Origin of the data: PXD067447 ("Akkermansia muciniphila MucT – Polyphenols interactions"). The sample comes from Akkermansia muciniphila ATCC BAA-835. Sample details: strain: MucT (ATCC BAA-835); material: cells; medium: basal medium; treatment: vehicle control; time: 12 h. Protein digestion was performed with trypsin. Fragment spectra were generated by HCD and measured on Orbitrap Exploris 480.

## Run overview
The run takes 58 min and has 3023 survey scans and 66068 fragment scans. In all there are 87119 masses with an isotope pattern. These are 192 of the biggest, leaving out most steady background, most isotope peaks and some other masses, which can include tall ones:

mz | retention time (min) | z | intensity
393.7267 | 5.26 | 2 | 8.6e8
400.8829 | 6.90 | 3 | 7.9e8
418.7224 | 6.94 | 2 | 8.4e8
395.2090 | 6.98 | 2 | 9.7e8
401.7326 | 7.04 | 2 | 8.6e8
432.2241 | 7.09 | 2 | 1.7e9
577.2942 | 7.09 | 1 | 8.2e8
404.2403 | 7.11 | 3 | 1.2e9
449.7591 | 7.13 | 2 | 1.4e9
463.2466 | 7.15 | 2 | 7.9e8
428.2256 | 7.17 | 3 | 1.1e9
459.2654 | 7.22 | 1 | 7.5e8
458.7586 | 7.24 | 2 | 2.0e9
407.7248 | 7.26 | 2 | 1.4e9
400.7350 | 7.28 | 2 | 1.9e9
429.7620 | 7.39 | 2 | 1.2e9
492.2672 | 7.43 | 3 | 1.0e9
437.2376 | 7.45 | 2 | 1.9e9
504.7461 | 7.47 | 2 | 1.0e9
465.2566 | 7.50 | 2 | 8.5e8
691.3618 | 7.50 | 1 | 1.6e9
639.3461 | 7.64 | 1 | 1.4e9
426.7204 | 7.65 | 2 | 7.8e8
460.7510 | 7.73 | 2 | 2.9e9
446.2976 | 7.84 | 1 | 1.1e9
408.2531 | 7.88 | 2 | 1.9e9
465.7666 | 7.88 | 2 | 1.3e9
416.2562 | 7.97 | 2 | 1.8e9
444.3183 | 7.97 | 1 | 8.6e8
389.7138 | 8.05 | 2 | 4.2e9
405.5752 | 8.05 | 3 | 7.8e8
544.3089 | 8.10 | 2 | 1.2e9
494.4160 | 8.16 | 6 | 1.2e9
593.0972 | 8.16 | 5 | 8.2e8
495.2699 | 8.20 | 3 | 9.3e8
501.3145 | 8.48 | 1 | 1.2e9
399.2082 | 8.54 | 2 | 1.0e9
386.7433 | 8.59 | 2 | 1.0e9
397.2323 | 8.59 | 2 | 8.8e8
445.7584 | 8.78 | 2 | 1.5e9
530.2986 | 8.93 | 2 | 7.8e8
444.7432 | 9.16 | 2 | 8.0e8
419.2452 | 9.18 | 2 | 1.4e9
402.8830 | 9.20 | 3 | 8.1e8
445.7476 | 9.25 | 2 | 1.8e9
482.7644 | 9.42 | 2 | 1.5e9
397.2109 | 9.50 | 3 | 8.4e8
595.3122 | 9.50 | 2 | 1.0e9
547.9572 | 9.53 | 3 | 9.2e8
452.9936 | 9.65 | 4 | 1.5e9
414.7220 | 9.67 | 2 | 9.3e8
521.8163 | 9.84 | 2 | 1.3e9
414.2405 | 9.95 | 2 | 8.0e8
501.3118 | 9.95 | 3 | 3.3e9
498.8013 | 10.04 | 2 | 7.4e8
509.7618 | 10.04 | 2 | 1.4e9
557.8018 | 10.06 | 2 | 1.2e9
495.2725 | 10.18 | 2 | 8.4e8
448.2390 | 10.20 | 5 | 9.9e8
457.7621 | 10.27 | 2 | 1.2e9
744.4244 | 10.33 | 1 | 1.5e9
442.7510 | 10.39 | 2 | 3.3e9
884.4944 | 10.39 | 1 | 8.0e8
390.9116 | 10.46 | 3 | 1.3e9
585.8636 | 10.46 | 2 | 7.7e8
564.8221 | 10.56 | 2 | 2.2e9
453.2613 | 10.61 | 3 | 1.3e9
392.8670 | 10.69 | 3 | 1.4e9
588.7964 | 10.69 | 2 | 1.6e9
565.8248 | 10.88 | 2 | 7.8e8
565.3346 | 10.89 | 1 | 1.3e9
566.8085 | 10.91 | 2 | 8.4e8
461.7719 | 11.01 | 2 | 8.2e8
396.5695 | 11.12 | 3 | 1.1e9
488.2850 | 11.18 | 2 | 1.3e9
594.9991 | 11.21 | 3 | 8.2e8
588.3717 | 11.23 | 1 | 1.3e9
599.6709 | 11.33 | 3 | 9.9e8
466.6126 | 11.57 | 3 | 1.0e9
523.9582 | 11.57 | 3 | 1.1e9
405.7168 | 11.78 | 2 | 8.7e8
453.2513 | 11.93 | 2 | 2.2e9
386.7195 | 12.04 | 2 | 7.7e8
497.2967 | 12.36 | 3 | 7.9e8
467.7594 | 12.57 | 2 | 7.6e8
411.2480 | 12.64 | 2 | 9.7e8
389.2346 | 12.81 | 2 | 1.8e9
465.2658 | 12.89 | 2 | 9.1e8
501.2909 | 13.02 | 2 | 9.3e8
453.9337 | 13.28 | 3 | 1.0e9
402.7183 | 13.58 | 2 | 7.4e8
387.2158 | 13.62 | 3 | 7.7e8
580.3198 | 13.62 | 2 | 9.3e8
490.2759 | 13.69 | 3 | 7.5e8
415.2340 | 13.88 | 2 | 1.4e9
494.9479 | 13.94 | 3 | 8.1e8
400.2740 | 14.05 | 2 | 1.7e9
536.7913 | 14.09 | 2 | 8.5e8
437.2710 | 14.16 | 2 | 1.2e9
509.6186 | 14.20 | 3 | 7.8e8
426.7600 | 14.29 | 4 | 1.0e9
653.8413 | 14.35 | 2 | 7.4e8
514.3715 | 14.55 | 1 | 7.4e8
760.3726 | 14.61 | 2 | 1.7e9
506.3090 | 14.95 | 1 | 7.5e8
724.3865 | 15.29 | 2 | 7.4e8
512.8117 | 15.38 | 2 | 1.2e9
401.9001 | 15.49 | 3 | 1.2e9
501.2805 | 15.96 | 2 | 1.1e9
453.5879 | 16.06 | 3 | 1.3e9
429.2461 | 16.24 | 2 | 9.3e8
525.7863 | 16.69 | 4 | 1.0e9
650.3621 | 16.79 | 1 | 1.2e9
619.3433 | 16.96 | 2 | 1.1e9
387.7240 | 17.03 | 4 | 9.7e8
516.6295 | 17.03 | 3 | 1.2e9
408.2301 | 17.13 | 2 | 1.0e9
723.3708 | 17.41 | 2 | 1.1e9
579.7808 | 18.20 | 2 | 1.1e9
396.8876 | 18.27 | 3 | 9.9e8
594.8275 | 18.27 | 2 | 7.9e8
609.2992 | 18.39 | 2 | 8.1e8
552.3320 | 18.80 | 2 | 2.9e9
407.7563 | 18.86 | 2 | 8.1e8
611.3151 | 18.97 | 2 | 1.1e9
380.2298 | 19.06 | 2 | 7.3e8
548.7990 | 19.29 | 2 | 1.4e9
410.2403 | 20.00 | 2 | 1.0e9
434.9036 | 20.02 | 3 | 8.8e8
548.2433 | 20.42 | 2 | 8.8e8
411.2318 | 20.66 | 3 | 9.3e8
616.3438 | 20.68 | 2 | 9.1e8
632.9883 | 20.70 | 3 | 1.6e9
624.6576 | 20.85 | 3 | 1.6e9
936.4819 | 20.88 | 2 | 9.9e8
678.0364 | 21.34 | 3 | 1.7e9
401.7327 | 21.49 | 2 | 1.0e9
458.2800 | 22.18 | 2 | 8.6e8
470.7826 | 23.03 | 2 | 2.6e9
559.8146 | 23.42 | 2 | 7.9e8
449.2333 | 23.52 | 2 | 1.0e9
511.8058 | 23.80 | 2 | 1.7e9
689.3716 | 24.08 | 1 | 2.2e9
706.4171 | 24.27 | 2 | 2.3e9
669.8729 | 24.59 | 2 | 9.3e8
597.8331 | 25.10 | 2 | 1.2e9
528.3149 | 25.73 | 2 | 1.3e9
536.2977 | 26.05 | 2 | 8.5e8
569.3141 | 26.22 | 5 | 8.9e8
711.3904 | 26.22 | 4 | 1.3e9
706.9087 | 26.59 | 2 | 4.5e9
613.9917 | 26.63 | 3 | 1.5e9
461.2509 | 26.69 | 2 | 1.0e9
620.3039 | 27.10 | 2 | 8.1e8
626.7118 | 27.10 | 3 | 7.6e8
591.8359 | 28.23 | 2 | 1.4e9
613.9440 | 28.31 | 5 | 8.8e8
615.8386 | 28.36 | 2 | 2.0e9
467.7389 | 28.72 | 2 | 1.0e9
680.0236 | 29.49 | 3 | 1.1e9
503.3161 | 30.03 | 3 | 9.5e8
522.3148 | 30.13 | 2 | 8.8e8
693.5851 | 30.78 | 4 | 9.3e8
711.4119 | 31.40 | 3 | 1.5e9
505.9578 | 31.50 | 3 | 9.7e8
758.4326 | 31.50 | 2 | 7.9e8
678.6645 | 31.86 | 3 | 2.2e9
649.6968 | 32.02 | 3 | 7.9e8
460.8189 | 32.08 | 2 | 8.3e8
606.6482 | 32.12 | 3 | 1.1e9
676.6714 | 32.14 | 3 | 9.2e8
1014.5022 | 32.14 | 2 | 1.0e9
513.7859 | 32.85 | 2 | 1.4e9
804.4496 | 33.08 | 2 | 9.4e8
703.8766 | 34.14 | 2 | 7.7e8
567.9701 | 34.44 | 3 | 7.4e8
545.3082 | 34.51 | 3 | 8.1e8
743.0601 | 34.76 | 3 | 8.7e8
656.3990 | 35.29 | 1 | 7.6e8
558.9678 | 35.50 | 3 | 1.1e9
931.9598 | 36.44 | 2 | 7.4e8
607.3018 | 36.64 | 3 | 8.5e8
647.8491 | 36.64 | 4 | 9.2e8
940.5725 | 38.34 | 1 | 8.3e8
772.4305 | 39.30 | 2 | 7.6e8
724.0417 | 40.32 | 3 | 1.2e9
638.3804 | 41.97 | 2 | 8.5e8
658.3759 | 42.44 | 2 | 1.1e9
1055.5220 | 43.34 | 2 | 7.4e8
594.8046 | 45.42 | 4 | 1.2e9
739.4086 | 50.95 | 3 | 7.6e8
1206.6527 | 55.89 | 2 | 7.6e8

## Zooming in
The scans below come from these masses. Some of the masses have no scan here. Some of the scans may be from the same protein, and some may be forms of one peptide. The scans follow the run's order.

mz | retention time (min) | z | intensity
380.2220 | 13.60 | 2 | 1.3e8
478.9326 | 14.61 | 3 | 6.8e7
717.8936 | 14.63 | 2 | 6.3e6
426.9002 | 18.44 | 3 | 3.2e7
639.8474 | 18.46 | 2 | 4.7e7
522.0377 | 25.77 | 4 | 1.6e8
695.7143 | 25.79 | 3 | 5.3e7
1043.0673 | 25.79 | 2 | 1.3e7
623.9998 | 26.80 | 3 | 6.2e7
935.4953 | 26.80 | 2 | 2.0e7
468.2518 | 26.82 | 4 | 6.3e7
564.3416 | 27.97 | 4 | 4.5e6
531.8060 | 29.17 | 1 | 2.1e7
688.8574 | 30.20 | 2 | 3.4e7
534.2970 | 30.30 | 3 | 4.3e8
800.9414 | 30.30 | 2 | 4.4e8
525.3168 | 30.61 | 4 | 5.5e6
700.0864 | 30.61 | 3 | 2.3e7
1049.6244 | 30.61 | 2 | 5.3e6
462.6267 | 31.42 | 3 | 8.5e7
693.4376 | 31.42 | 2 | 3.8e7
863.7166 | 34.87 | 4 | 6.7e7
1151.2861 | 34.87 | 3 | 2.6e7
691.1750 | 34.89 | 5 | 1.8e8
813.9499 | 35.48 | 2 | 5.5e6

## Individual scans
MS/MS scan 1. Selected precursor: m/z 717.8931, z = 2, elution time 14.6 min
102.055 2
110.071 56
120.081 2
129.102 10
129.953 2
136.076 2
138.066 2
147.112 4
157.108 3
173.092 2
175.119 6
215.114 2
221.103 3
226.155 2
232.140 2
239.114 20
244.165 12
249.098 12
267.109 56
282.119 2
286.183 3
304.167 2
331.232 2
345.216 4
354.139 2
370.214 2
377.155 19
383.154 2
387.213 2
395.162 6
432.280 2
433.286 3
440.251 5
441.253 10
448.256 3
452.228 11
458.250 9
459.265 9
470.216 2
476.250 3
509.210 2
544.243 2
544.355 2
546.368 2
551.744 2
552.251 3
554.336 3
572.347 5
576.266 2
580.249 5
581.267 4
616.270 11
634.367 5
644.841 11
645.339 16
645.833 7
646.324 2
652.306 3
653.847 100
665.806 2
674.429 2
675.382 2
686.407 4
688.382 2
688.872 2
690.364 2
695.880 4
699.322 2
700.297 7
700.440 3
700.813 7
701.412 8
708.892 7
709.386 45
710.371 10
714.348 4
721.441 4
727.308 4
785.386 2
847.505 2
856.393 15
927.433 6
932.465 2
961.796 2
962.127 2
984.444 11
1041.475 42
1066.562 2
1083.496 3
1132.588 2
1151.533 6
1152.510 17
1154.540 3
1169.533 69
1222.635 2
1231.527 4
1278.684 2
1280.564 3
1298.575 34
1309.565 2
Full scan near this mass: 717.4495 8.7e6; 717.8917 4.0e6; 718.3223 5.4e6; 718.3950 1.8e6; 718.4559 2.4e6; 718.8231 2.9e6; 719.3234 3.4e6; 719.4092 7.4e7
Best hit: RGSGINEAFTVRK
Estimated confidence: 90%
Interpreted peaks: immonium E at 102.055, immonium F at 120.081, y1-H2O at 129.102, y1 at 147.112, y2-NH3 at 286.183, b12^2 at 644.841, b12^2 M+1 at 645.339, precursor-H2O^2 at 708.892, precursor-NH3^2 at 709.386, b7 at 714.348, y6 at 721.441, b8 at 785.386, b9 at 932.465, b11 at 1132.588, y12 at 1278.684
Probable co-eluting peptide: HEQGGAFGAEGYGR (2+, m/z 718.32): y1 at 175.119, y2 at 232.140, b2 at 267.109, y4 at 452.228, b5 at 509.210, b6 at 580.249, y5 at 581.267, y6 at 652.306, y8 at 856.393, y9 at 927.433, y11 at 1041.475, y12 at 1169.533, y13 at 1298.575

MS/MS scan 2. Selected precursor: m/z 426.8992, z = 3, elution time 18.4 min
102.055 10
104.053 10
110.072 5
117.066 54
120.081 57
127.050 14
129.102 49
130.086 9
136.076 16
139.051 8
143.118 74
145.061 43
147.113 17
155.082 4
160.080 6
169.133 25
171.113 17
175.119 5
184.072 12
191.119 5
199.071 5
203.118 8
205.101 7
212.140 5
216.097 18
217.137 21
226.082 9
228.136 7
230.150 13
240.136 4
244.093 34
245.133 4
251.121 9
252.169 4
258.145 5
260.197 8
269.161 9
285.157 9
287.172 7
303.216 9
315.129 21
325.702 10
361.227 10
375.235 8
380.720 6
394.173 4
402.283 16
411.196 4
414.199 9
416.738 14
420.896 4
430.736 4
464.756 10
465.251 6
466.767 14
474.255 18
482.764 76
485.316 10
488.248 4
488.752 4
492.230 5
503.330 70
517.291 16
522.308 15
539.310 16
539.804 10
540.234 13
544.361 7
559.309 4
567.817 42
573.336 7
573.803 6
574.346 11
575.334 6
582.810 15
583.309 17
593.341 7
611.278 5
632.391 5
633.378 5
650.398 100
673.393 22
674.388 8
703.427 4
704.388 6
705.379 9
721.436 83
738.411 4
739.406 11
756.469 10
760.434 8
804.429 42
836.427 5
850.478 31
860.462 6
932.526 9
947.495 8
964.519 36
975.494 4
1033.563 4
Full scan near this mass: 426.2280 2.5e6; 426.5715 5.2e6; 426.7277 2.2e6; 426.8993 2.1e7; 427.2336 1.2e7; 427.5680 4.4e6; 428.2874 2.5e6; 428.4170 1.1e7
Best hit: GSGINEAFTVRK
Estimated confidence: 99%
Interpreted peaks: immonium E at 102.055, a2 at 117.066, immonium F at 120.081, b2-H2O at 127.050, y1-H2O at 129.102, y1-NH3 at 130.086, internal GI-CO at 143.118, b2 at 145.061, y1 at 147.113, internal GI at 171.113, b3-H2O at 184.072, internal NE-CO at 216.097, internal NE-H2O at 226.082, internal IN at 228.136, internal SGI-H2O at 240.136, internal NE at 244.093, y4^2 at 252.169, internal SGI at 258.145, internal GIN at 285.157, y2 at 303.216, internal NEA at 315.129, y5^2 at 325.702, y3 at 402.283, b5-H2O at 411.196, internal GINE at 414.199, y7-H2O^2 at 416.738, precursor-H2O^3 at 420.896, y8-NH3^2 at 474.255, y8^2 at 482.764, y4-H2O at 485.316, y4 at 503.330, y9^2 at 539.310, y10-NH3^2 at 559.309, y10^2 at 567.817, b7-H2O at 611.278, y5-H2O at 632.391, y5-NH3 at 633.378, y5 at 650.398, y6-H2O at 703.427, y6 at 721.436, y7 at 850.478, y8-NH3 at 947.495, y8 at 964.519

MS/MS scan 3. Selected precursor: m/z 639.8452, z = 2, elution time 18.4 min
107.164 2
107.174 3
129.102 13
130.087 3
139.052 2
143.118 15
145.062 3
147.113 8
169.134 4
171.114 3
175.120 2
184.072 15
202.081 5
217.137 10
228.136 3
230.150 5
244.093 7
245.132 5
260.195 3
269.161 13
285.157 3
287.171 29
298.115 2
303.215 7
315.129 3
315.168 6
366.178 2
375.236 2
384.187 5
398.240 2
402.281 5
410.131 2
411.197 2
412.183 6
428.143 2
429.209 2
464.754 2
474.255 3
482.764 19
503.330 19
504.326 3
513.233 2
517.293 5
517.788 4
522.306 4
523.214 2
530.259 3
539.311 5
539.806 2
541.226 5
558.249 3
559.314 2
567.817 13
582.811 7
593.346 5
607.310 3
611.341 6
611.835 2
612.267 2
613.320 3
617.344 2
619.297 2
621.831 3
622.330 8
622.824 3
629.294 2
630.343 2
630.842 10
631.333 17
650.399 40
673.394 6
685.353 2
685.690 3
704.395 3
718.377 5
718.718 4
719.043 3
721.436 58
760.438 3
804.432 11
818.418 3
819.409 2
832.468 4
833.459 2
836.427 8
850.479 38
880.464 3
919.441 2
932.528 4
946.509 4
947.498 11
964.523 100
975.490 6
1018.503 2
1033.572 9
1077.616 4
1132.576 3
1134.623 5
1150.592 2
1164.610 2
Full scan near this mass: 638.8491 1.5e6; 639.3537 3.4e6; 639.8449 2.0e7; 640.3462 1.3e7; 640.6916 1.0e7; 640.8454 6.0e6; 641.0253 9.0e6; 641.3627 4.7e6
The same neutral mass as scan 2, at another charge and at about the same time. Shared peaks include scan 2's y4, y5, y6, y7, y8, y8^2, y9^2 and y10^2.
Best hit: GSGINEAFTVRK
Estimated confidence: 99%
Interpreted peaks: y1-H2O at 129.102, y1-NH3 at 130.087, internal GI-CO at 143.118, b2 at 145.062, y1 at 147.113, internal GI at 171.114, b3-H2O at 184.072, b3 at 202.081, internal IN at 228.136, internal NE at 244.093, internal GIN at 285.157, a4 at 287.171, y2 at 303.215, internal NEA at 315.129, b4 at 315.168, y3 at 402.281, b5-H2O at 411.197, b5-NH3 at 412.183, b5 at 429.209, y8-NH3^2 at 474.255, y8^2 at 482.764, y4 at 503.330, a6 at 530.259, y9^2 at 539.311, b6-NH3 at 541.226, b6 at 558.249, y10-NH3^2 at 559.314, y10^2 at 567.817, y11^2 at 611.341, b7-NH3 at 612.267, b7 at 629.294, precursor-H2O^2 at 630.842, precursor-NH3^2 at 631.333, y5 at 650.399, y6 at 721.436, y7-H2O at 832.468, y7-NH3 at 833.459, y7 at 850.479, y8-H2O at 946.509, y8-NH3 at 947.498, y8 at 964.523, y9 at 1077.616, b11 at 1132.576, y10 at 1134.623
Probable co-eluting peptide: IMTKMGEQVLK (2+, m/z 639.35): b2 at 245.132, y2 at 260.195, y6 at 673.394, y7 at 804.432, b8 at 919.441, y8 at 932.528, b9 at 1018.503, y9 at 1033.572, y10 at 1164.610

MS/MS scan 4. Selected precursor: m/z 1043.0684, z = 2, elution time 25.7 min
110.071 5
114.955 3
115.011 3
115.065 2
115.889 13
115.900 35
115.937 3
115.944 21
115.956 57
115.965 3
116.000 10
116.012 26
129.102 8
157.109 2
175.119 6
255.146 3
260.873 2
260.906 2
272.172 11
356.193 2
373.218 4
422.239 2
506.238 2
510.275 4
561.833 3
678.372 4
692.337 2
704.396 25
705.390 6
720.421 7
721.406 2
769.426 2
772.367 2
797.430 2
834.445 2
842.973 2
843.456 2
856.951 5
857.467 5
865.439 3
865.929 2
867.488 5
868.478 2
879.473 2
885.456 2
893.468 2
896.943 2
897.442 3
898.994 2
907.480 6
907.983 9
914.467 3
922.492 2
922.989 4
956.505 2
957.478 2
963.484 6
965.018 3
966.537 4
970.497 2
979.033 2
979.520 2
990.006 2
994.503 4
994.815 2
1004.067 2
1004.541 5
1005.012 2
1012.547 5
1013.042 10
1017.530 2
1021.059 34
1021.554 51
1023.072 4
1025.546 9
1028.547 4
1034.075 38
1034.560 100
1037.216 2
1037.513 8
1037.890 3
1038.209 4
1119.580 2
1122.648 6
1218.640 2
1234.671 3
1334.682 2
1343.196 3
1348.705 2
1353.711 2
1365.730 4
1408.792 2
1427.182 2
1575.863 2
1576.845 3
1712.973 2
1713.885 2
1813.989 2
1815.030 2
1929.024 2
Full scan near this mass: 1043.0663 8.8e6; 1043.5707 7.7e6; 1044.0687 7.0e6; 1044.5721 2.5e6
Best hit: KISYGEGVERVFPLHTPR
Estimated confidence: 99%
Interpreted peaks: immonium H at 110.071, y1-H2O at 157.109, y1 at 175.119, y2-NH3 at 255.146, y2 at 272.172, y3-NH3 at 356.193, y3 at 373.218, y4 at 510.275, y9^2 at 561.833, y12^2 at 704.396, y6 at 720.421, y14^2 at 797.430, b8 at 834.445, b15^2 at 856.951, y7 at 867.488, b16^2 at 907.480, b16^2 M+1 at 907.983, y16^2 at 922.492, y16^2 M+1 at 922.989, b9 at 963.484, y8 at 966.537, y17-NH3^2 at 970.497, y17^2 at 979.033, precursor-H2O^2 at 1034.075, precursor-NH3^2 at 1034.560, b10 at 1119.580, y9 at 1122.648, b11 at 1218.640, y10-NH3 at 1234.671, b12-NH3 at 1348.705, b12 at 1365.730, b14 at 1575.863, y14-NH3 at 1576.845, b16 at 1813.989

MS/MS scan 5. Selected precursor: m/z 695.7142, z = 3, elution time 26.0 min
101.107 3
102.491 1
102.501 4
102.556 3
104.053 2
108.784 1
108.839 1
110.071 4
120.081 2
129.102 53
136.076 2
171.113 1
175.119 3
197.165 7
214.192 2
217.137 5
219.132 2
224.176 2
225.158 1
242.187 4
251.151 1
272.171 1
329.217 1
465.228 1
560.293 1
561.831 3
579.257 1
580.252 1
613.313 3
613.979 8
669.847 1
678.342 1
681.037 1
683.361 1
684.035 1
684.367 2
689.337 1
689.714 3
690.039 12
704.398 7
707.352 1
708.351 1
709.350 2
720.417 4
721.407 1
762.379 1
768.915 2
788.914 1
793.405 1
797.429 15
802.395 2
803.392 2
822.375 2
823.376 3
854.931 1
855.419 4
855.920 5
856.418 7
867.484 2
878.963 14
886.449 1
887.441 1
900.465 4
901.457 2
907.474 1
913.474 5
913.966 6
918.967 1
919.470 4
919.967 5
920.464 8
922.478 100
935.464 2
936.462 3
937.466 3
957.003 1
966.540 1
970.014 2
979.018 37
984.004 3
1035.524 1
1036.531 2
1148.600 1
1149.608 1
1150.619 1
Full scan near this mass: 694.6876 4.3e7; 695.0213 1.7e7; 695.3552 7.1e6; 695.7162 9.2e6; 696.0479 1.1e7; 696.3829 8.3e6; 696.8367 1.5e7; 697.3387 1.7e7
Same neutral mass as scan 4, in a different charge state and at about the same time. The peaks in common include that scan's y2, y6, y7, y9^2, y12^2, y14^2, y16^2 and y17^2.
Best hit: KISYGEGVERVFPLHTPR
Estimated confidence: 99%
Interpreted peaks: a1 at 101.107, immonium H at 110.071, immonium F at 120.081, immonium Y at 136.076, y1 at 175.119, a2 at 214.192, b2-H2O at 224.176, b2-NH3 at 225.158, b2 at 242.187, internal LH at 251.151, y2 at 272.171, b3 at 329.217, b10^2 at 560.293, y9^2 at 561.831, b6 at 678.342, b12^2 at 683.361, precursor-H2O^3 at 689.714, precursor-NH3^3 at 690.039, y12^2 at 704.398, y6 at 720.417, y13^2 at 768.915, y14-NH3^2 at 788.914, y14^2 at 797.429, y7 at 867.484, y15^2 at 878.963, b16^2 at 907.474, y16-H2O^2 at 913.474, y16-NH3^2 at 913.966, y16^2 at 922.478, y17-H2O^2 at 970.014, y17^2 at 979.018

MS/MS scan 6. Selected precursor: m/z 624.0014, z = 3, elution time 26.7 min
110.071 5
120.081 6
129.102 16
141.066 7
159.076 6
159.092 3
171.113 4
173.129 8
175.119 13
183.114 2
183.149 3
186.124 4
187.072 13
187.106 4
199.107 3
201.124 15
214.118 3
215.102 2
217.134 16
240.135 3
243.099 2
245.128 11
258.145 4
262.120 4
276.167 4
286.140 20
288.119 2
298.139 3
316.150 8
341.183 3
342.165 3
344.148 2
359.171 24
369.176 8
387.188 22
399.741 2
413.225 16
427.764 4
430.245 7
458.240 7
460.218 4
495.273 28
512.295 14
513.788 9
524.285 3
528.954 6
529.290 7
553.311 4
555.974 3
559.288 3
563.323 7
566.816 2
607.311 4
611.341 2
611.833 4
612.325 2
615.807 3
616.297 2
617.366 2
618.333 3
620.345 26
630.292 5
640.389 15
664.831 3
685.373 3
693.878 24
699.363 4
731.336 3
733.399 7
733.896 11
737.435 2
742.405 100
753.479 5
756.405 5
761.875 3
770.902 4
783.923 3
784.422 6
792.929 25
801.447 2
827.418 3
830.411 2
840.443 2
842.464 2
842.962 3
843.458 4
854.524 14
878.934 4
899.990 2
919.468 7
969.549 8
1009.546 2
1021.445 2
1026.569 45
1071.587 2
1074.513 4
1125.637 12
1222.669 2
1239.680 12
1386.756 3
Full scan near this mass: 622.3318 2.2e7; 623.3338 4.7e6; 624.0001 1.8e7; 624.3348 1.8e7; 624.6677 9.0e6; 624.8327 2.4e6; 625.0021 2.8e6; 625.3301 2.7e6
Best hit: ADVTPFNVGDTIKVHTR
Estimated confidence: 99%
Interpreted peaks: immonium H at 110.071, immonium F at 120.081, a2 at 159.076, internal TP-CO at 171.113, internal VT-CO at 173.129, y1 at 175.119, internal VT-H2O at 183.114, internal NV-CO at 186.124, b2 at 187.072, internal DV-CO at 187.106, internal TP at 199.107, internal VT at 201.124, internal NV at 214.118, internal DV at 215.102, internal PF-CO at 217.134, internal PF at 245.128, a3 at 258.145, internal FN at 262.120, y2 at 276.167, b3 at 286.140, internal DVT-H2O at 298.139, internal DVT at 316.150, internal PFN at 359.171, b4-H2O at 369.176, b4 at 387.188, y3 at 413.225, y7^2 at 427.764, internal PFNV at 458.240, internal TPFN at 460.218, y4-NH3 at 495.273, y4 at 512.295, y9^2 at 513.788, y14^3 at 528.954, y14^3 M+1 at 529.290, y10^2 at 563.323, y11-H2O^2 at 611.341, y11-NH3^2 at 611.833, y11^2 at 620.345, internal PFNVGD at 630.292, y5 at 640.389, y12^2 at 693.878, y13-H2O^2 at 733.399, y13-NH3^2 at 733.896, y13^2 at 742.405, y6 at 753.479, y14-H2O^2 at 783.923, y14-NH3^2 at 784.422, y14^2 at 792.929, y15^2 at 842.464, y15^2 M+1 at 842.962, y15^2 M+2 at 843.458, y7 at 854.524, y8 at 969.549, y9-NH3 at 1009.546, y9 at 1026.569, y10 at 1125.637, y11 at 1239.680, y12 at 1386.756
Probable co-eluting peptide: LRPDAAICIDVTHATDSPGLDKGK (4+, m/z 624.07): b5 at 553.311, y6 at 617.366, b7 at 737.435, y8 at 801.447, b8 at 840.443

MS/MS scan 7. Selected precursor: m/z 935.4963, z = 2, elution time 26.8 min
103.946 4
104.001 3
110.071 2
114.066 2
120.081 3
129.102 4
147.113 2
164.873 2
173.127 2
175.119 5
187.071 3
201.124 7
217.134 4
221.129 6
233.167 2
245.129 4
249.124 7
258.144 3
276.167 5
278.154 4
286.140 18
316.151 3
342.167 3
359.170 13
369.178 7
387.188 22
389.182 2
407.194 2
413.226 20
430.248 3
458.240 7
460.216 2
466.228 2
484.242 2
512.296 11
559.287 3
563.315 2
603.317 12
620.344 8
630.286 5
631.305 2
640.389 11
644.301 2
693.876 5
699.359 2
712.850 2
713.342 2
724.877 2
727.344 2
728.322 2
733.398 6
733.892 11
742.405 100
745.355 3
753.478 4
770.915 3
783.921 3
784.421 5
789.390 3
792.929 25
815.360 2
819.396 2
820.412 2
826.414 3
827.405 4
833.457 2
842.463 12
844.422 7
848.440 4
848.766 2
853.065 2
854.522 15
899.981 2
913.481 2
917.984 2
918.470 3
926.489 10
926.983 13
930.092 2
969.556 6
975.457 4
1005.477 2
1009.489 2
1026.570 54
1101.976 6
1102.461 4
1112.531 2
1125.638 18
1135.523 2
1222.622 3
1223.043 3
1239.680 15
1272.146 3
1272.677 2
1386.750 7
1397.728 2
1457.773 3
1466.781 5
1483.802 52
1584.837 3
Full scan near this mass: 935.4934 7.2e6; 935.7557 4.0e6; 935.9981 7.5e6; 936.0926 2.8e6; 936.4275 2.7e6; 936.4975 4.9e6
The same neutral mass as scan 6, in a different charge state and at about the same time. Recurring here: scan 6's y10, y11, y11^2, y12, y12^2, y13^2, y14^2 and y15^2.
Best hit: ADVTPFNVGDTIKVHTR
Estimated confidence: 99%
Interpreted peaks: immonium H at 110.071, immonium F at 120.081, internal VT-CO at 173.127, y1 at 175.119, b2 at 187.071, internal VT at 201.124, internal PF-CO at 217.134, internal PF at 245.129, a3 at 258.144, y2 at 276.167, b3 at 286.140, internal DVT at 316.151, internal PFN at 359.170, b4-H2O at 369.178, b4 at 387.188, y3 at 413.226, internal PFNV at 458.240, b5-H2O at 466.228, b5 at 484.242, y4 at 512.296, a6 at 603.317, y11^2 at 620.344, internal PFNVGD at 630.286, b6 at 631.305, y5 at 640.389, y12^2 at 693.876, b7-H2O at 727.344, b7-NH3 at 728.322, y13-H2O^2 at 733.398, y13-NH3^2 at 733.892, y13^2 at 742.405, b7 at 745.355, y6 at 753.478, y14-H2O^2 at 783.921, y14-NH3^2 at 784.421, y14^2 at 792.929, b8-H2O at 826.414, y15-H2O^2 at 833.457, y15^2 at 842.463, b8 at 844.422, b16^2 at 848.440, y7 at 854.522, y16^2 at 899.981, precursor-H2O^2 at 926.489, precursor-NH3^2 at 926.983, y8 at 969.556, y9 at 1026.570, y10 at 1125.638, y11 at 1239.680, y12 at 1386.750, b14 at 1457.773, y13-NH3 at 1466.781, y13 at 1483.802, y14 at 1584.837

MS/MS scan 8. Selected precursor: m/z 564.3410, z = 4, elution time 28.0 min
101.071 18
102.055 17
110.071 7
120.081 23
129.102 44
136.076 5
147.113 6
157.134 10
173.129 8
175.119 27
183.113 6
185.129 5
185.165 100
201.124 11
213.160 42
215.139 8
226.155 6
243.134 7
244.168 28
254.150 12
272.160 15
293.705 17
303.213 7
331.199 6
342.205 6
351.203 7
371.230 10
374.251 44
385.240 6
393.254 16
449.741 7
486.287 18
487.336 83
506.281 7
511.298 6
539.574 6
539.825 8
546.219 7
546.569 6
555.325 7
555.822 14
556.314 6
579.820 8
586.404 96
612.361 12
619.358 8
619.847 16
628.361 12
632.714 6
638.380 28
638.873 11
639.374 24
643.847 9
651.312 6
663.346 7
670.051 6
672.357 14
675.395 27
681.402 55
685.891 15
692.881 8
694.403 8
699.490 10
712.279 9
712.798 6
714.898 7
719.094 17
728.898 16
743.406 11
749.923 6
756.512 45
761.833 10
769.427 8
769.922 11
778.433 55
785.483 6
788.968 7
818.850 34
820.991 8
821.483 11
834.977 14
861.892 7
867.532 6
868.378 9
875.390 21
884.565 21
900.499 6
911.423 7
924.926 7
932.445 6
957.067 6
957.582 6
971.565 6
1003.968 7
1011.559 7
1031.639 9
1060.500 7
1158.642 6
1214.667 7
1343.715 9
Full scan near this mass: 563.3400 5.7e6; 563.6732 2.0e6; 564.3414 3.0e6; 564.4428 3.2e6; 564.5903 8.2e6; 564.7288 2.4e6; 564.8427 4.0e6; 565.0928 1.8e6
Best hit: VIEGGKERIQIFQGIVIAKR
Estimated confidence: 99%
Interpreted peaks: immonium Q at 101.071, immonium E at 102.055, immonium F at 120.081, internal IA-CO at 157.134, y1 at 175.119, internal IA at 185.129, a2 at 185.165, b2 at 213.160, internal IE-CO at 215.139, internal IE at 243.134, y4^2 at 244.168, y5^2 at 293.705, y2 at 303.213, b3 at 342.205, y3 at 374.251, y4 at 487.336, y18^4 at 511.298, y19^4 at 539.574, y19^4 M+1 at 539.825, b10^2 at 555.822, y5 at 586.404, b11^2 at 612.361, y17^3 at 638.380, y18^3 at 681.402, b12^2 at 685.891, y6 at 699.490, y19^3 at 719.094, b13^2 at 749.923, y7 at 756.512, b14-H2O^2 at 769.427, b14-NH3^2 at 769.922, b14^2 at 778.433, b15^2 at 834.977, y8-NH3 at 867.532, y8 at 884.565, y17^2 at 957.067, y9 at 1031.639

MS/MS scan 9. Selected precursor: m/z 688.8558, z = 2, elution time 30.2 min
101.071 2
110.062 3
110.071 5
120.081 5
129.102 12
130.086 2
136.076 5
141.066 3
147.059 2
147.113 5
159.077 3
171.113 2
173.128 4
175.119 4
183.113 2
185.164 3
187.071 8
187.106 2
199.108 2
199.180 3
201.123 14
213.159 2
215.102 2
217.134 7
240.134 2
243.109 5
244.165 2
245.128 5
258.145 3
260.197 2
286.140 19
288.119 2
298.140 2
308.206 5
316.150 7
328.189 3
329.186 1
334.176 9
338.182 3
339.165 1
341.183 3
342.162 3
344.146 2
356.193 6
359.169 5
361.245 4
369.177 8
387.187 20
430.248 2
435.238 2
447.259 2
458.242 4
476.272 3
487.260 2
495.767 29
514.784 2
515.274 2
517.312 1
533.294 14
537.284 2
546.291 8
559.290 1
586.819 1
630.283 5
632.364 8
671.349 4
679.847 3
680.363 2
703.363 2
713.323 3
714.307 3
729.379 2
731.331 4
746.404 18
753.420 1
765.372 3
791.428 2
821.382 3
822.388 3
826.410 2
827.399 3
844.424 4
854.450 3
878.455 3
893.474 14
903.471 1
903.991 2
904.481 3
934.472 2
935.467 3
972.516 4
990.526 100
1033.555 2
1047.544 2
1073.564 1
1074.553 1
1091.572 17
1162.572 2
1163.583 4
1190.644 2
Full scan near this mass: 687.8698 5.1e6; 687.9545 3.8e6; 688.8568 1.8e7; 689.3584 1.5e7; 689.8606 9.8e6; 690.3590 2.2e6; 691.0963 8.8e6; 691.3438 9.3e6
Relative to scan 7, this peptide measures about 493.28 Da lighter. The peaks in common include scan 7's b2, b3, b4 and b8. Shifted by that mass: scan 7's y5 to 147.113 (y1 here), y6 to 260.197 (y2 here), y7 to 361.245 (y3 here), y8 to 476.272 (y4 here), y9 to 533.294 (y5 here).
Best hit: ADVTPFNVGDTIK
Estimated confidence: 99%
Interpreted peaks: immonium F at 120.081, y1-H2O at 129.102, y1-NH3 at 130.086, y1 at 147.113, a2 at 159.077, internal TP-CO at 171.113, internal VT-CO at 173.128, internal VT-H2O at 183.113, b2 at 187.071, internal DV-CO at 187.106, internal TP at 199.108, internal VT at 201.123, internal DV at 215.102, internal PF-CO at 217.134, internal PF at 245.128, a3 at 258.145, y2 at 260.197, b3 at 286.140, internal DVT-H2O at 298.140, internal DVT at 316.150, internal PFN at 359.169, y3 at 361.245, b4-H2O at 369.177, b4 at 387.187, internal PFNV at 458.242, y4 at 476.272, y9^2 at 495.767, y5 at 533.294, y10-H2O^2 at 537.284, y10^2 at 546.291, y11-H2O^2 at 586.819, y6 at 632.364, precursor-H2O^2 at 679.847, y7-NH3 at 729.379, y7 at 746.404, b8-H2O at 826.410, b8-NH3 at 827.399, b8 at 844.424, y8 at 893.474, y9-H2O at 972.516, y9 at 990.526, y10-H2O at 1073.564, y10-NH3 at 1074.553, y10 at 1091.572, y11 at 1190.644

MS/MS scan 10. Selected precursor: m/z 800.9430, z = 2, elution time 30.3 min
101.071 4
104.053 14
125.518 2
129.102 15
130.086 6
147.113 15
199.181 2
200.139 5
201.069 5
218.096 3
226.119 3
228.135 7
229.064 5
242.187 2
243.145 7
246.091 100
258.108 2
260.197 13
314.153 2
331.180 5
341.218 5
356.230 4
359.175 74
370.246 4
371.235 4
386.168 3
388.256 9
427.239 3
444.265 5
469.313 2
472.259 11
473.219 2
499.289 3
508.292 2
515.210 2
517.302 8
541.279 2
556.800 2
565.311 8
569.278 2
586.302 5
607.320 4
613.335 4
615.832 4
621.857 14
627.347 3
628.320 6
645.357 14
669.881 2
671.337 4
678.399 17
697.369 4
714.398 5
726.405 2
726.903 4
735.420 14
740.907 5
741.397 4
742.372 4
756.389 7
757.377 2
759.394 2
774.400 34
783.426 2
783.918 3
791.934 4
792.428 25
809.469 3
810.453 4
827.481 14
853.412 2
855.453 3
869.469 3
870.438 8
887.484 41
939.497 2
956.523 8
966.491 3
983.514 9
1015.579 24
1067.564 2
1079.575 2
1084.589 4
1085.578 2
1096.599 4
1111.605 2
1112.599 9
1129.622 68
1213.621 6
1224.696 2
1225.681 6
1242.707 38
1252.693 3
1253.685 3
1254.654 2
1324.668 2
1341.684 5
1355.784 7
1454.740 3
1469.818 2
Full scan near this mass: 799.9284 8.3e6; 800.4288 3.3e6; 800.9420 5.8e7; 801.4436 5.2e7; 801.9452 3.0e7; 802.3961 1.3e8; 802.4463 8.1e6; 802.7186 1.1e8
Best hit: MNIINKIEQEQLK
Estimated confidence: 99%
Interpreted peaks: immonium Q at 101.071, immonium M at 104.053, y1-H2O at 129.102, y1-NH3 at 130.086, y1 at 147.113, internal NI-CO at 200.139, a2 at 218.096, internal NI at 228.135, b2-NH3 at 229.064, y2-H2O at 242.187, internal NK at 243.145, b2 at 246.091, internal EQ at 258.108, y2 at 260.197, a3 at 331.180, internal NII at 341.218, internal INK at 356.230, b3 at 359.175, y3-H2O at 370.246, internal QEQ at 386.168, y3 at 388.256, a4 at 444.265, internal IINK at 469.313, b4 at 472.259, y4-H2O at 499.289, y8^2 at 508.292, internal EQEQ at 515.210, y4 at 517.302, y9-NH3^2 at 556.800, y9^2 at 565.311, b5-NH3 at 569.278, b5 at 586.302, b10^2 at 607.320, y10^2 at 621.857, y5-H2O at 627.347, y5 at 645.357, y11-NH3^2 at 669.881, y11^2 at 678.399, b6-NH3 at 697.369, b6 at 714.398, y12-NH3^2 at 726.903, y12^2 at 735.420, y6-H2O at 756.389, y6-NH3 at 757.377, y6 at 774.400, precursor-H2O^2 at 791.934, precursor-NH3^2 at 792.428, b7-H2O at 809.469, b7-NH3 at 810.453, b7 at 827.481, y7-H2O at 869.469, y7 at 887.484, b8-NH3 at 939.497, b8 at 956.523, y8 at 1015.579, b9-NH3 at 1067.564, b9 at 1084.589, y9-H2O at 1111.605, y9-NH3 at 1112.599, y9 at 1129.622, b10 at 1213.621, y10-H2O at 1224.696, y10-NH3 at 1225.681, y10 at 1242.707, b11-NH3 at 1324.668, b11 at 1341.684, y11 at 1355.784

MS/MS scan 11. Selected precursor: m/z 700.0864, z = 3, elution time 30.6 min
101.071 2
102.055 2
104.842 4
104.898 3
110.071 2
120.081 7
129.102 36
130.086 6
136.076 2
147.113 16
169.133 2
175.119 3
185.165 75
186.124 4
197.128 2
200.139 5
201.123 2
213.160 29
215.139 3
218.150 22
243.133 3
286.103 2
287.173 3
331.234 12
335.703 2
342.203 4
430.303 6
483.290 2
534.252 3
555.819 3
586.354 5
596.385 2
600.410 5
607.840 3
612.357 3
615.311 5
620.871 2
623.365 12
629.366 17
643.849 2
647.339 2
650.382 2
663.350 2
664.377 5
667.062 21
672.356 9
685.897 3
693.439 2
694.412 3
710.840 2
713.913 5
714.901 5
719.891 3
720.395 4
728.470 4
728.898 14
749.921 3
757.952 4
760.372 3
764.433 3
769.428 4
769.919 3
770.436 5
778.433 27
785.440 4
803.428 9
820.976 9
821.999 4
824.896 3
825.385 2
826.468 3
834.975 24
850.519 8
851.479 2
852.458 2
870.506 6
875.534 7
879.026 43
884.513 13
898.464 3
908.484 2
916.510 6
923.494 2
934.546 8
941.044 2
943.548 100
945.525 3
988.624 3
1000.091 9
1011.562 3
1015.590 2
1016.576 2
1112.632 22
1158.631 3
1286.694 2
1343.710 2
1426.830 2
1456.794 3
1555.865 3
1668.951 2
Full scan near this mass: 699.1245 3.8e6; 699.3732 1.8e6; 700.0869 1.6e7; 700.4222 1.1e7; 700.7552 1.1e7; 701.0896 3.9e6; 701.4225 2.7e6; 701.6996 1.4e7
Against scan 8, this peptide measures about 156.10 Da lighter. Recurring here: that scan's b2, b3, b10^2, b11^2, b12^2, b13^2, b14^2 and b15^2. Shifted by that mass: that scan's y2 to 147.113 (y1 here), y3 to 218.150 (y2 here), y4 to 331.234 (y3 here), y5 to 430.303 (y4 here), y7 to 600.410 (y6 here).
Best hit: VIEGGKERIQIFQGIVIAK
Estimated confidence: 99%
Interpreted peaks: immonium Q at 101.071, immonium E at 102.055, immonium F at 120.081, y1-H2O at 129.102, y1-NH3 at 130.086, y1 at 147.113, a2 at 185.165, internal GK at 186.124, y2-H2O at 200.139, y2-NH3 at 201.123, b2 at 213.160, internal IE-CO at 215.139, y2 at 218.150, internal IE at 243.133, y3 at 331.234, b3 at 342.203, y4 at 430.303, b10^2 at 555.819, y16^3 at 586.354, y6 at 600.410, b11^2 at 612.357, y17^3 at 629.366, y18^3 at 667.062, b12^2 at 685.897, y12^2 at 693.439, precursor-NH3^3 at 694.412, y7 at 728.470, b13^2 at 749.921, y13^2 at 757.952, b14-H2O^2 at 769.428, b14-NH3^2 at 769.919, b14^2 at 778.433, y14^2 at 821.999, b15-NH3^2 at 826.468, b15^2 at 834.975, y15^2 at 850.519, b8-H2O at 851.479, b8-NH3 at 852.458, y16-NH3^2 at 870.506, y8 at 875.534, y16^2 at 879.026, b16^2 at 884.513, y17-H2O^2 at 934.546, b17^2 at 941.044, y17^2 at 943.548, y9 at 988.624, y18^2 at 1000.091, b14 at 1555.865, b15 at 1668.951

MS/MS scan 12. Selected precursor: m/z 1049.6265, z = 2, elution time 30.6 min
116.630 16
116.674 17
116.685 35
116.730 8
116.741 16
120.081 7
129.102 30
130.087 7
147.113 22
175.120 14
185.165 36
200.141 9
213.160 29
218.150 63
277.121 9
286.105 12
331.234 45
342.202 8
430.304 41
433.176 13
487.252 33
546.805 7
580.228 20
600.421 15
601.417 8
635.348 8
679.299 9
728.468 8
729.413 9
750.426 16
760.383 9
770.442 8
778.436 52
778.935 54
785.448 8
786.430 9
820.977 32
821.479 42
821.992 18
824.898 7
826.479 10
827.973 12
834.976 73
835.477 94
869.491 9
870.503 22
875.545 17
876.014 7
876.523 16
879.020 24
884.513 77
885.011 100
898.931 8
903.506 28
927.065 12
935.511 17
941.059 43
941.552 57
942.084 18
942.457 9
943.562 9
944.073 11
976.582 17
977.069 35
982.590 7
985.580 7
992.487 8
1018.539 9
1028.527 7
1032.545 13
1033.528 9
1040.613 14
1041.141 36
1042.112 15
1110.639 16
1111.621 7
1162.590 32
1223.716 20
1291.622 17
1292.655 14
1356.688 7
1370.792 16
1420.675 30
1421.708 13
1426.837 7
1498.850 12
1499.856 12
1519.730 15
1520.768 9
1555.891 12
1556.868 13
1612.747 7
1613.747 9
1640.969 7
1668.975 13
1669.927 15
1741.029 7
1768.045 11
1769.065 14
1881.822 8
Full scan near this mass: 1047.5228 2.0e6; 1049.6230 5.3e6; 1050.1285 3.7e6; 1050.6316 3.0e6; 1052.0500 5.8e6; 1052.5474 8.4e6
Same neutral mass as scan 11, at another charge and at about the same time. Recurring here: that scan's y2, y3, y4, y7, y8, y14^2, y16^2 and y17^2.
Best hit: VIEGGKERIQIFQGIVIAK
Estimated confidence: 99%
Interpreted peaks: immonium F at 120.081, y1-H2O at 129.102, y1-NH3 at 130.087, y1 at 147.113, a2 at 185.165, y2-H2O at 200.141, b2 at 213.160, y2 at 218.150, y3 at 331.234, b3 at 342.202, y4 at 430.304, b10-H2O^2 at 546.805, y7 at 728.468, b14^2 at 778.436, b14^2 M+1 at 778.935, y14^2 at 821.992, b15^2 at 834.976, b15^2 M+1 at 835.477, b8 at 869.491, y16-NH3^2 at 870.503, y8 at 875.545, y16^2 at 879.020, b16^2 at 884.513, b16^2 M+1 at 885.011, b17^2 at 941.059, y17^2 at 943.562, b18^2 at 976.582, precursor-H2O^2 at 1040.613, b10 at 1110.639, b11 at 1223.716, b12 at 1370.792, b13 at 1498.850, b13 M+1 at 1499.856, b15 at 1668.975, b16 at 1768.045
Probable co-eluting peptide: DTSFEVEEGSDFRIPGDAK (2+, m/z 1049.98): y5 at 487.252, b5 at 580.228, b6 at 679.299, y8 at 903.506, y9 at 1018.539, y11 at 1162.590, y13 at 1420.675, b17 at 1881.822

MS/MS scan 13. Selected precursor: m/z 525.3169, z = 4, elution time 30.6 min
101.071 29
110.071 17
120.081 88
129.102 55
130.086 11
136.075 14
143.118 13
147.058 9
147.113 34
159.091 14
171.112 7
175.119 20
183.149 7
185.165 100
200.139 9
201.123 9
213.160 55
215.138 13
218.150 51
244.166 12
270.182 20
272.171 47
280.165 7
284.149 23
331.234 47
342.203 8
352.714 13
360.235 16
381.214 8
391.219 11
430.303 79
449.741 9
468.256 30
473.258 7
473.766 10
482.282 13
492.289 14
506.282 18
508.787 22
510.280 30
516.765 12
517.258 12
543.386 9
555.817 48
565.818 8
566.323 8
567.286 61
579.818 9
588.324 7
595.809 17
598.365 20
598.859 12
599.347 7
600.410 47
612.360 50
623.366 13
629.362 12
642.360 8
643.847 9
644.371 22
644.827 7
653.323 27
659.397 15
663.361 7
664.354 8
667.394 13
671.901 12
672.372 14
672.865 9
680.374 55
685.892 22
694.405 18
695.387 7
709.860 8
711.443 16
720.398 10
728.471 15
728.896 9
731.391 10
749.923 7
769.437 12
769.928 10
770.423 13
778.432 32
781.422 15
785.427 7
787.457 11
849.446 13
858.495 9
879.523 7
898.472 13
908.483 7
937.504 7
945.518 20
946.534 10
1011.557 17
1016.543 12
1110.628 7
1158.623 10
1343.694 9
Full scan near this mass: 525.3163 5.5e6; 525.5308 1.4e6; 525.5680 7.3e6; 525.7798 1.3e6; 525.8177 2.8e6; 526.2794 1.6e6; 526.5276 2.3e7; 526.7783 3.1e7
The same neutral mass as scan 12, at another charge and at about the same time. Shared peaks include scan 12's b3, b10, b14^2, y1, y2, y3, y4 and y7.
Best hit: VIEGGKERIQIFQGIVIAK
Estimated confidence: 99%
Interpreted peaks: immonium Q at 101.071, immonium F at 120.081, y1-H2O at 129.102, y1-NH3 at 130.086, internal GI-CO at 143.118, y1 at 147.113, internal GI at 171.112, a2 at 185.165, y2-H2O at 200.139, y2-NH3 at 201.123, b2 at 213.160, y2 at 218.150, internal GIV at 270.182, y3 at 331.234, b3 at 342.203, b4-H2O at 381.214, y4 at 430.303, y5 at 543.386, b10^2 at 555.817, y6 at 600.410, b11^2 at 612.360, y17^3 at 629.362, b12^2 at 685.892, y7-NH3 at 711.443, y7 at 728.471, b13^2 at 749.923, b14^2 at 778.432, b10 at 1110.628

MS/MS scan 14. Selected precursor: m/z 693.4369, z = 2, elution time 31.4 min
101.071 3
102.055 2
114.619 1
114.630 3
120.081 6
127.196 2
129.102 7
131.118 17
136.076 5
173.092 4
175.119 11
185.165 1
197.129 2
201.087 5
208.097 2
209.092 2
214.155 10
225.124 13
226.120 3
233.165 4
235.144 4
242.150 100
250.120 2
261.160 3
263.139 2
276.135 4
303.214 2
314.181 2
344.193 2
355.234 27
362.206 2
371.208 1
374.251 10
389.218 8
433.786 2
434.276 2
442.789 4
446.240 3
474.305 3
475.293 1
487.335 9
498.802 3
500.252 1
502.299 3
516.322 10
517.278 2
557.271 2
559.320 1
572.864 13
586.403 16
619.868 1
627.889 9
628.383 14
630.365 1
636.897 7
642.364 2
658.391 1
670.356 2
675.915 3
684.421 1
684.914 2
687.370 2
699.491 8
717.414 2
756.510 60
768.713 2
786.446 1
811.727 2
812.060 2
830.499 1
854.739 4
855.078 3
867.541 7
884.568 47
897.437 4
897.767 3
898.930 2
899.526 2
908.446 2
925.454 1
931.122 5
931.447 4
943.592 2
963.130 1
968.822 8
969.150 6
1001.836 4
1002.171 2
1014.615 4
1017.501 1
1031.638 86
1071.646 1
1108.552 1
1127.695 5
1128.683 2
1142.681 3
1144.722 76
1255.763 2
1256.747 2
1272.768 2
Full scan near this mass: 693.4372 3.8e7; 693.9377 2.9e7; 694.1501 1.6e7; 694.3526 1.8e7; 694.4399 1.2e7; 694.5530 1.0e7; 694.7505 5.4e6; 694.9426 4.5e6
Against scan 8, this peptide measures about 868.48 Da lighter. Shared peaks include that scan's y2, y3, y4, y5, y6, y7, y8 and y9.
Best hit: IQIFQGIVIAKR
Estimated confidence: 99%
Interpreted peaks: immonium Q at 101.071, immonium F at 120.081, y1 at 175.119, a2 at 214.155, b2-NH3 at 225.124, internal IF-CO at 233.165, b2 at 242.150, internal IF at 261.160, internal FQ at 276.135, y2 at 303.214, b3 at 355.234, y3 at 374.251, internal QIF at 389.218, y8-NH3^2 at 434.276, y8^2 at 442.789, internal IFQG at 446.240, a4 at 474.305, y4 at 487.335, b4 at 502.299, y9^2 at 516.322, internal QIFQ at 517.278, y10^2 at 572.864, y5 at 586.403, y11-NH3^2 at 628.383, b5 at 630.365, y11^2 at 636.897, b6-NH3 at 670.356, y6 at 699.491, y7 at 756.510, y8-NH3 at 867.541, y8 at 884.568, y9-NH3 at 1014.615, y9 at 1031.638, y10-NH3 at 1127.695, y10 at 1144.722, y11-NH3 at 1255.763, y11 at 1272.768
Probable co-eluting peptide: NKAQLIELIQSK (2+, m/z 692.91): b3 at 314.181, y3 at 362.206, y6 at 717.414, y7 at 830.499, y9 at 1071.646, y10 at 1142.681

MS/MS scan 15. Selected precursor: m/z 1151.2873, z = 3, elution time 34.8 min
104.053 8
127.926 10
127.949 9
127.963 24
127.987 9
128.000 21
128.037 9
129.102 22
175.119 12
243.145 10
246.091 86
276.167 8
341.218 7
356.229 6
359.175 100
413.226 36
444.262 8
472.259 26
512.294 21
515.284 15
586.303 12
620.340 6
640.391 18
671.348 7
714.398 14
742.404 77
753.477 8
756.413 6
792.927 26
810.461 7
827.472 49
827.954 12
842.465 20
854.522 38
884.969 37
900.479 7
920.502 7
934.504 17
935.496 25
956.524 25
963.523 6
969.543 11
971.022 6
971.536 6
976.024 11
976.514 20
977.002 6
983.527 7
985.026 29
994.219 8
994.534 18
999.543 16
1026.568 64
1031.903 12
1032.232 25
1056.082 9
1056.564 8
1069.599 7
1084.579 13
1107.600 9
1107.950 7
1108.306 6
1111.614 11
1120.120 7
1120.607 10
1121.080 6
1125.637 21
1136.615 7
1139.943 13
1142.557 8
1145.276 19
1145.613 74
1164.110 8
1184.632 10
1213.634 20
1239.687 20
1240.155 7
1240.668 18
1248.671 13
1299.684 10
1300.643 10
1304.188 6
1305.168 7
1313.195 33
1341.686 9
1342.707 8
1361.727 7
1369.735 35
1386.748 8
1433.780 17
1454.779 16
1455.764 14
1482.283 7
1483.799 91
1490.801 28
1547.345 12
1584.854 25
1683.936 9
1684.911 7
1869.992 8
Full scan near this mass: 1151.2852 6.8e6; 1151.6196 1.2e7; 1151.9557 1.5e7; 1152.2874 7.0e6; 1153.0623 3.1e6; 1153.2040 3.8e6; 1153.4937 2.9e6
Compared with scan 6, the neutral mass is about 1581.86 Da heavier. Recurring here: that scan's y9, y10, y11, y11^2, y12, y13^2, y14^2 and y15^2.
Best hit: MNIINKIEQEQLKADVTPFNVGDTIKVHTR
Estimated confidence: 99%
Interpreted peaks: immonium M at 104.053, y1 at 175.119, internal NK at 243.145, b2 at 246.091, y2 at 276.167, internal NII at 341.218, internal INK at 356.229, b3 at 359.175, y3 at 413.226, a4 at 444.262, b4 at 472.259, y4 at 512.294, b5 at 586.303, y11^2 at 620.340, y5 at 640.391, b11^2 at 671.348, b6 at 714.398, y13^2 at 742.404, y6 at 753.477, y14^2 at 792.927, b7-NH3 at 810.461, b7 at 827.472, y15^2 at 842.465, y7 at 854.522, b15^2 at 884.969, b16^2 at 934.504, y17^2 at 935.496, b8 at 956.524, y8 at 969.543, b17-H2O^2 at 976.024, b17-NH3^2 at 976.514, b17^2 at 985.026, y18^2 at 999.543, y9 at 1026.568, y27^3 at 1031.903, y27^3 M+1 at 1032.232, y19^2 at 1056.082, b9 at 1084.579, y29^3 at 1107.600, y20-NH3^2 at 1111.614, y20^2 at 1120.120, y10 at 1125.637, precursor-H2O^3 at 1145.276, precursor-NH3^3 at 1145.613, b20^2 at 1164.110, y21^2 at 1184.632, b10 at 1213.634, y11 at 1239.687, y22-NH3^2 at 1240.155, y22^2 at 1248.671, b23^2 at 1299.684, y23-H2O^2 at 1304.188, y23^2 at 1313.195, b11 at 1341.686, y24^2 at 1369.735, y12 at 1386.748, y25^2 at 1433.780, b12 at 1454.779, y26-NH3^2 at 1482.283, y13 at 1483.799, y26^2 at 1490.801, y27^2 at 1547.345, y14 at 1584.854, y15 at 1683.936, y17 at 1869.992

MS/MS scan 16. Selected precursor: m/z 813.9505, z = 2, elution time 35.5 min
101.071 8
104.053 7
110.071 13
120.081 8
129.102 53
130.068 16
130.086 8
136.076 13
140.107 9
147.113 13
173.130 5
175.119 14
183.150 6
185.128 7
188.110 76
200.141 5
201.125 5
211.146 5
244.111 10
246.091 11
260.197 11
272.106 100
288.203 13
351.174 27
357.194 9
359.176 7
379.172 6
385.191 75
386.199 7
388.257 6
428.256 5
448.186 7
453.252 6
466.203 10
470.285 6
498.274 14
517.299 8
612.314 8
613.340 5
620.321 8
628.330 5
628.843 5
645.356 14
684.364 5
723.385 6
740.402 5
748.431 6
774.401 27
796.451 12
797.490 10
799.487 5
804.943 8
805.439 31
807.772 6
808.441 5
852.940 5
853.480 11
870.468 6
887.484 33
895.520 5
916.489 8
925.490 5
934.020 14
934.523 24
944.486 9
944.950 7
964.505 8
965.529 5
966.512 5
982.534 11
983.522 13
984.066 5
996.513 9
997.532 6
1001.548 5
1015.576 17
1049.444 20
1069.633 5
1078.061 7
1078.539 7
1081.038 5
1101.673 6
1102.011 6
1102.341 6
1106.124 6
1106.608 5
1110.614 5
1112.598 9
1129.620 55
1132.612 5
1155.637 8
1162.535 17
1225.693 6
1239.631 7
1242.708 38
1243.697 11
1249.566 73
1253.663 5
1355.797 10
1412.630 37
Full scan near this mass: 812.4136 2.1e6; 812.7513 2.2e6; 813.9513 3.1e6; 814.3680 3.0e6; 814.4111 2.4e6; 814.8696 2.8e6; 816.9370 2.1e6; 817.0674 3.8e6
Against scan 10, this peptide measures about 26.02 Da heavier. Recurring here: that scan's y4, y5, y6, y7, y8, y9, y10 and y11. Moved by the same mass: that scan's b2 to 272.106, b3 to 385.191, b4 to 498.274, b5 to 612.314, b6 to 740.402.
Best hit: (+26.02)-MNIINKIEQEQLK
Estimated confidence: 80%
Interpreted peaks: immonium Q at 101.071, immonium M at 104.053, y1-H2O at 129.102, a1 at 130.068, y1-NH3 at 130.086, y1 at 147.113, a2 at 244.111, y2 at 260.197, b2 at 272.106, a3 at 357.194, b3 at 385.191, y3 at 388.257, b4 at 498.274, y4 at 517.299, b5 at 612.314, y10-NH3^2 at 613.340, b10^2 at 620.321, y5-NH3 at 628.330, y5 at 645.356, b11^2 at 684.364, b6-NH3 at 723.385, b6 at 740.402, y6 at 774.401, precursor-H2O^2 at 804.943, precursor-NH3^2 at 805.439, y7-NH3 at 870.468, y7 at 887.484, b8-NH3 at 965.529, b8 at 982.534, y8 at 1015.576, b9 at 1110.614, y9-NH3 at 1112.598, y9 at 1129.620, y10-NH3 at 1225.693, b10 at 1239.631, y10 at 1242.708, y11 at 1355.797

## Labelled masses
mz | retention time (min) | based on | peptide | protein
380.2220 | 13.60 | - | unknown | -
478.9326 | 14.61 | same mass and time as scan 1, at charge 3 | RGSGINEAFTVRK | rplS
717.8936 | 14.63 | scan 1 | RGSGINEAFTVRK | rplS
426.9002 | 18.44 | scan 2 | GSGINEAFTVRK | rplS
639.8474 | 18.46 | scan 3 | GSGINEAFTVRK | rplS
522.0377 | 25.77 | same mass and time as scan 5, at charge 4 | KISYGEGVERVFPLHTPR | rplS
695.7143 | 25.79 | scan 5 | KISYGEGVERVFPLHTPR | rplS
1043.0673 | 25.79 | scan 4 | KISYGEGVERVFPLHTPR | rplS
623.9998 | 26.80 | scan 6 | ADVTPFNVGDTIKVHTR | rplS
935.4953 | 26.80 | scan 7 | ADVTPFNVGDTIKVHTR | rplS
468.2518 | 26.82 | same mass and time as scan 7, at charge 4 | ADVTPFNVGDTIKVHTR | rplS
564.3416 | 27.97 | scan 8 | VIEGGKERIQIFQGIVIAKR | rplS
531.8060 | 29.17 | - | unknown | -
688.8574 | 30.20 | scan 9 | ADVTPFNVGDTIK | rplS
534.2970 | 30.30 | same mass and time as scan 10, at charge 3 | MNIINKIEQEQLK | rplS
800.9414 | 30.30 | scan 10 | MNIINKIEQEQLK | rplS
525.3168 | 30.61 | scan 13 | VIEGGKERIQIFQGIVIAK | rplS
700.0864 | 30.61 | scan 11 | VIEGGKERIQIFQGIVIAK | rplS
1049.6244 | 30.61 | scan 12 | VIEGGKERIQIFQGIVIAK | rplS
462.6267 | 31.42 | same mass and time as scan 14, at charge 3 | IQIFQGIVIAKR | rplS
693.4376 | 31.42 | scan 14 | IQIFQGIVIAKR | rplS
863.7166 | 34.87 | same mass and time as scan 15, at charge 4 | MNIINKIEQEQLKADVTPFNVGDTIKVHTR | rplS
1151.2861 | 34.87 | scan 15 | MNIINKIEQEQLKADVTPFNVGDTIKVHTR | rplS
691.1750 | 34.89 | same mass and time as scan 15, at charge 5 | MNIINKIEQEQLKADVTPFNVGDTIKVHTR | rplS
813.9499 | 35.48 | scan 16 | (+26.02)-MNIINKIEQEQLK (uncertain) | rplS, if the peptide is right

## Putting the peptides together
- Scans 1, 2, 3, 4, 5, 6, 7, 8, 9, 10, 11, 12, 13, 14 and 15: 10 peptides of Large ribosomal subunit protein bL19 (rplS, B2UM93). These scans cover residues 1-79 of its 115 residues. Scan 16 may belong here too.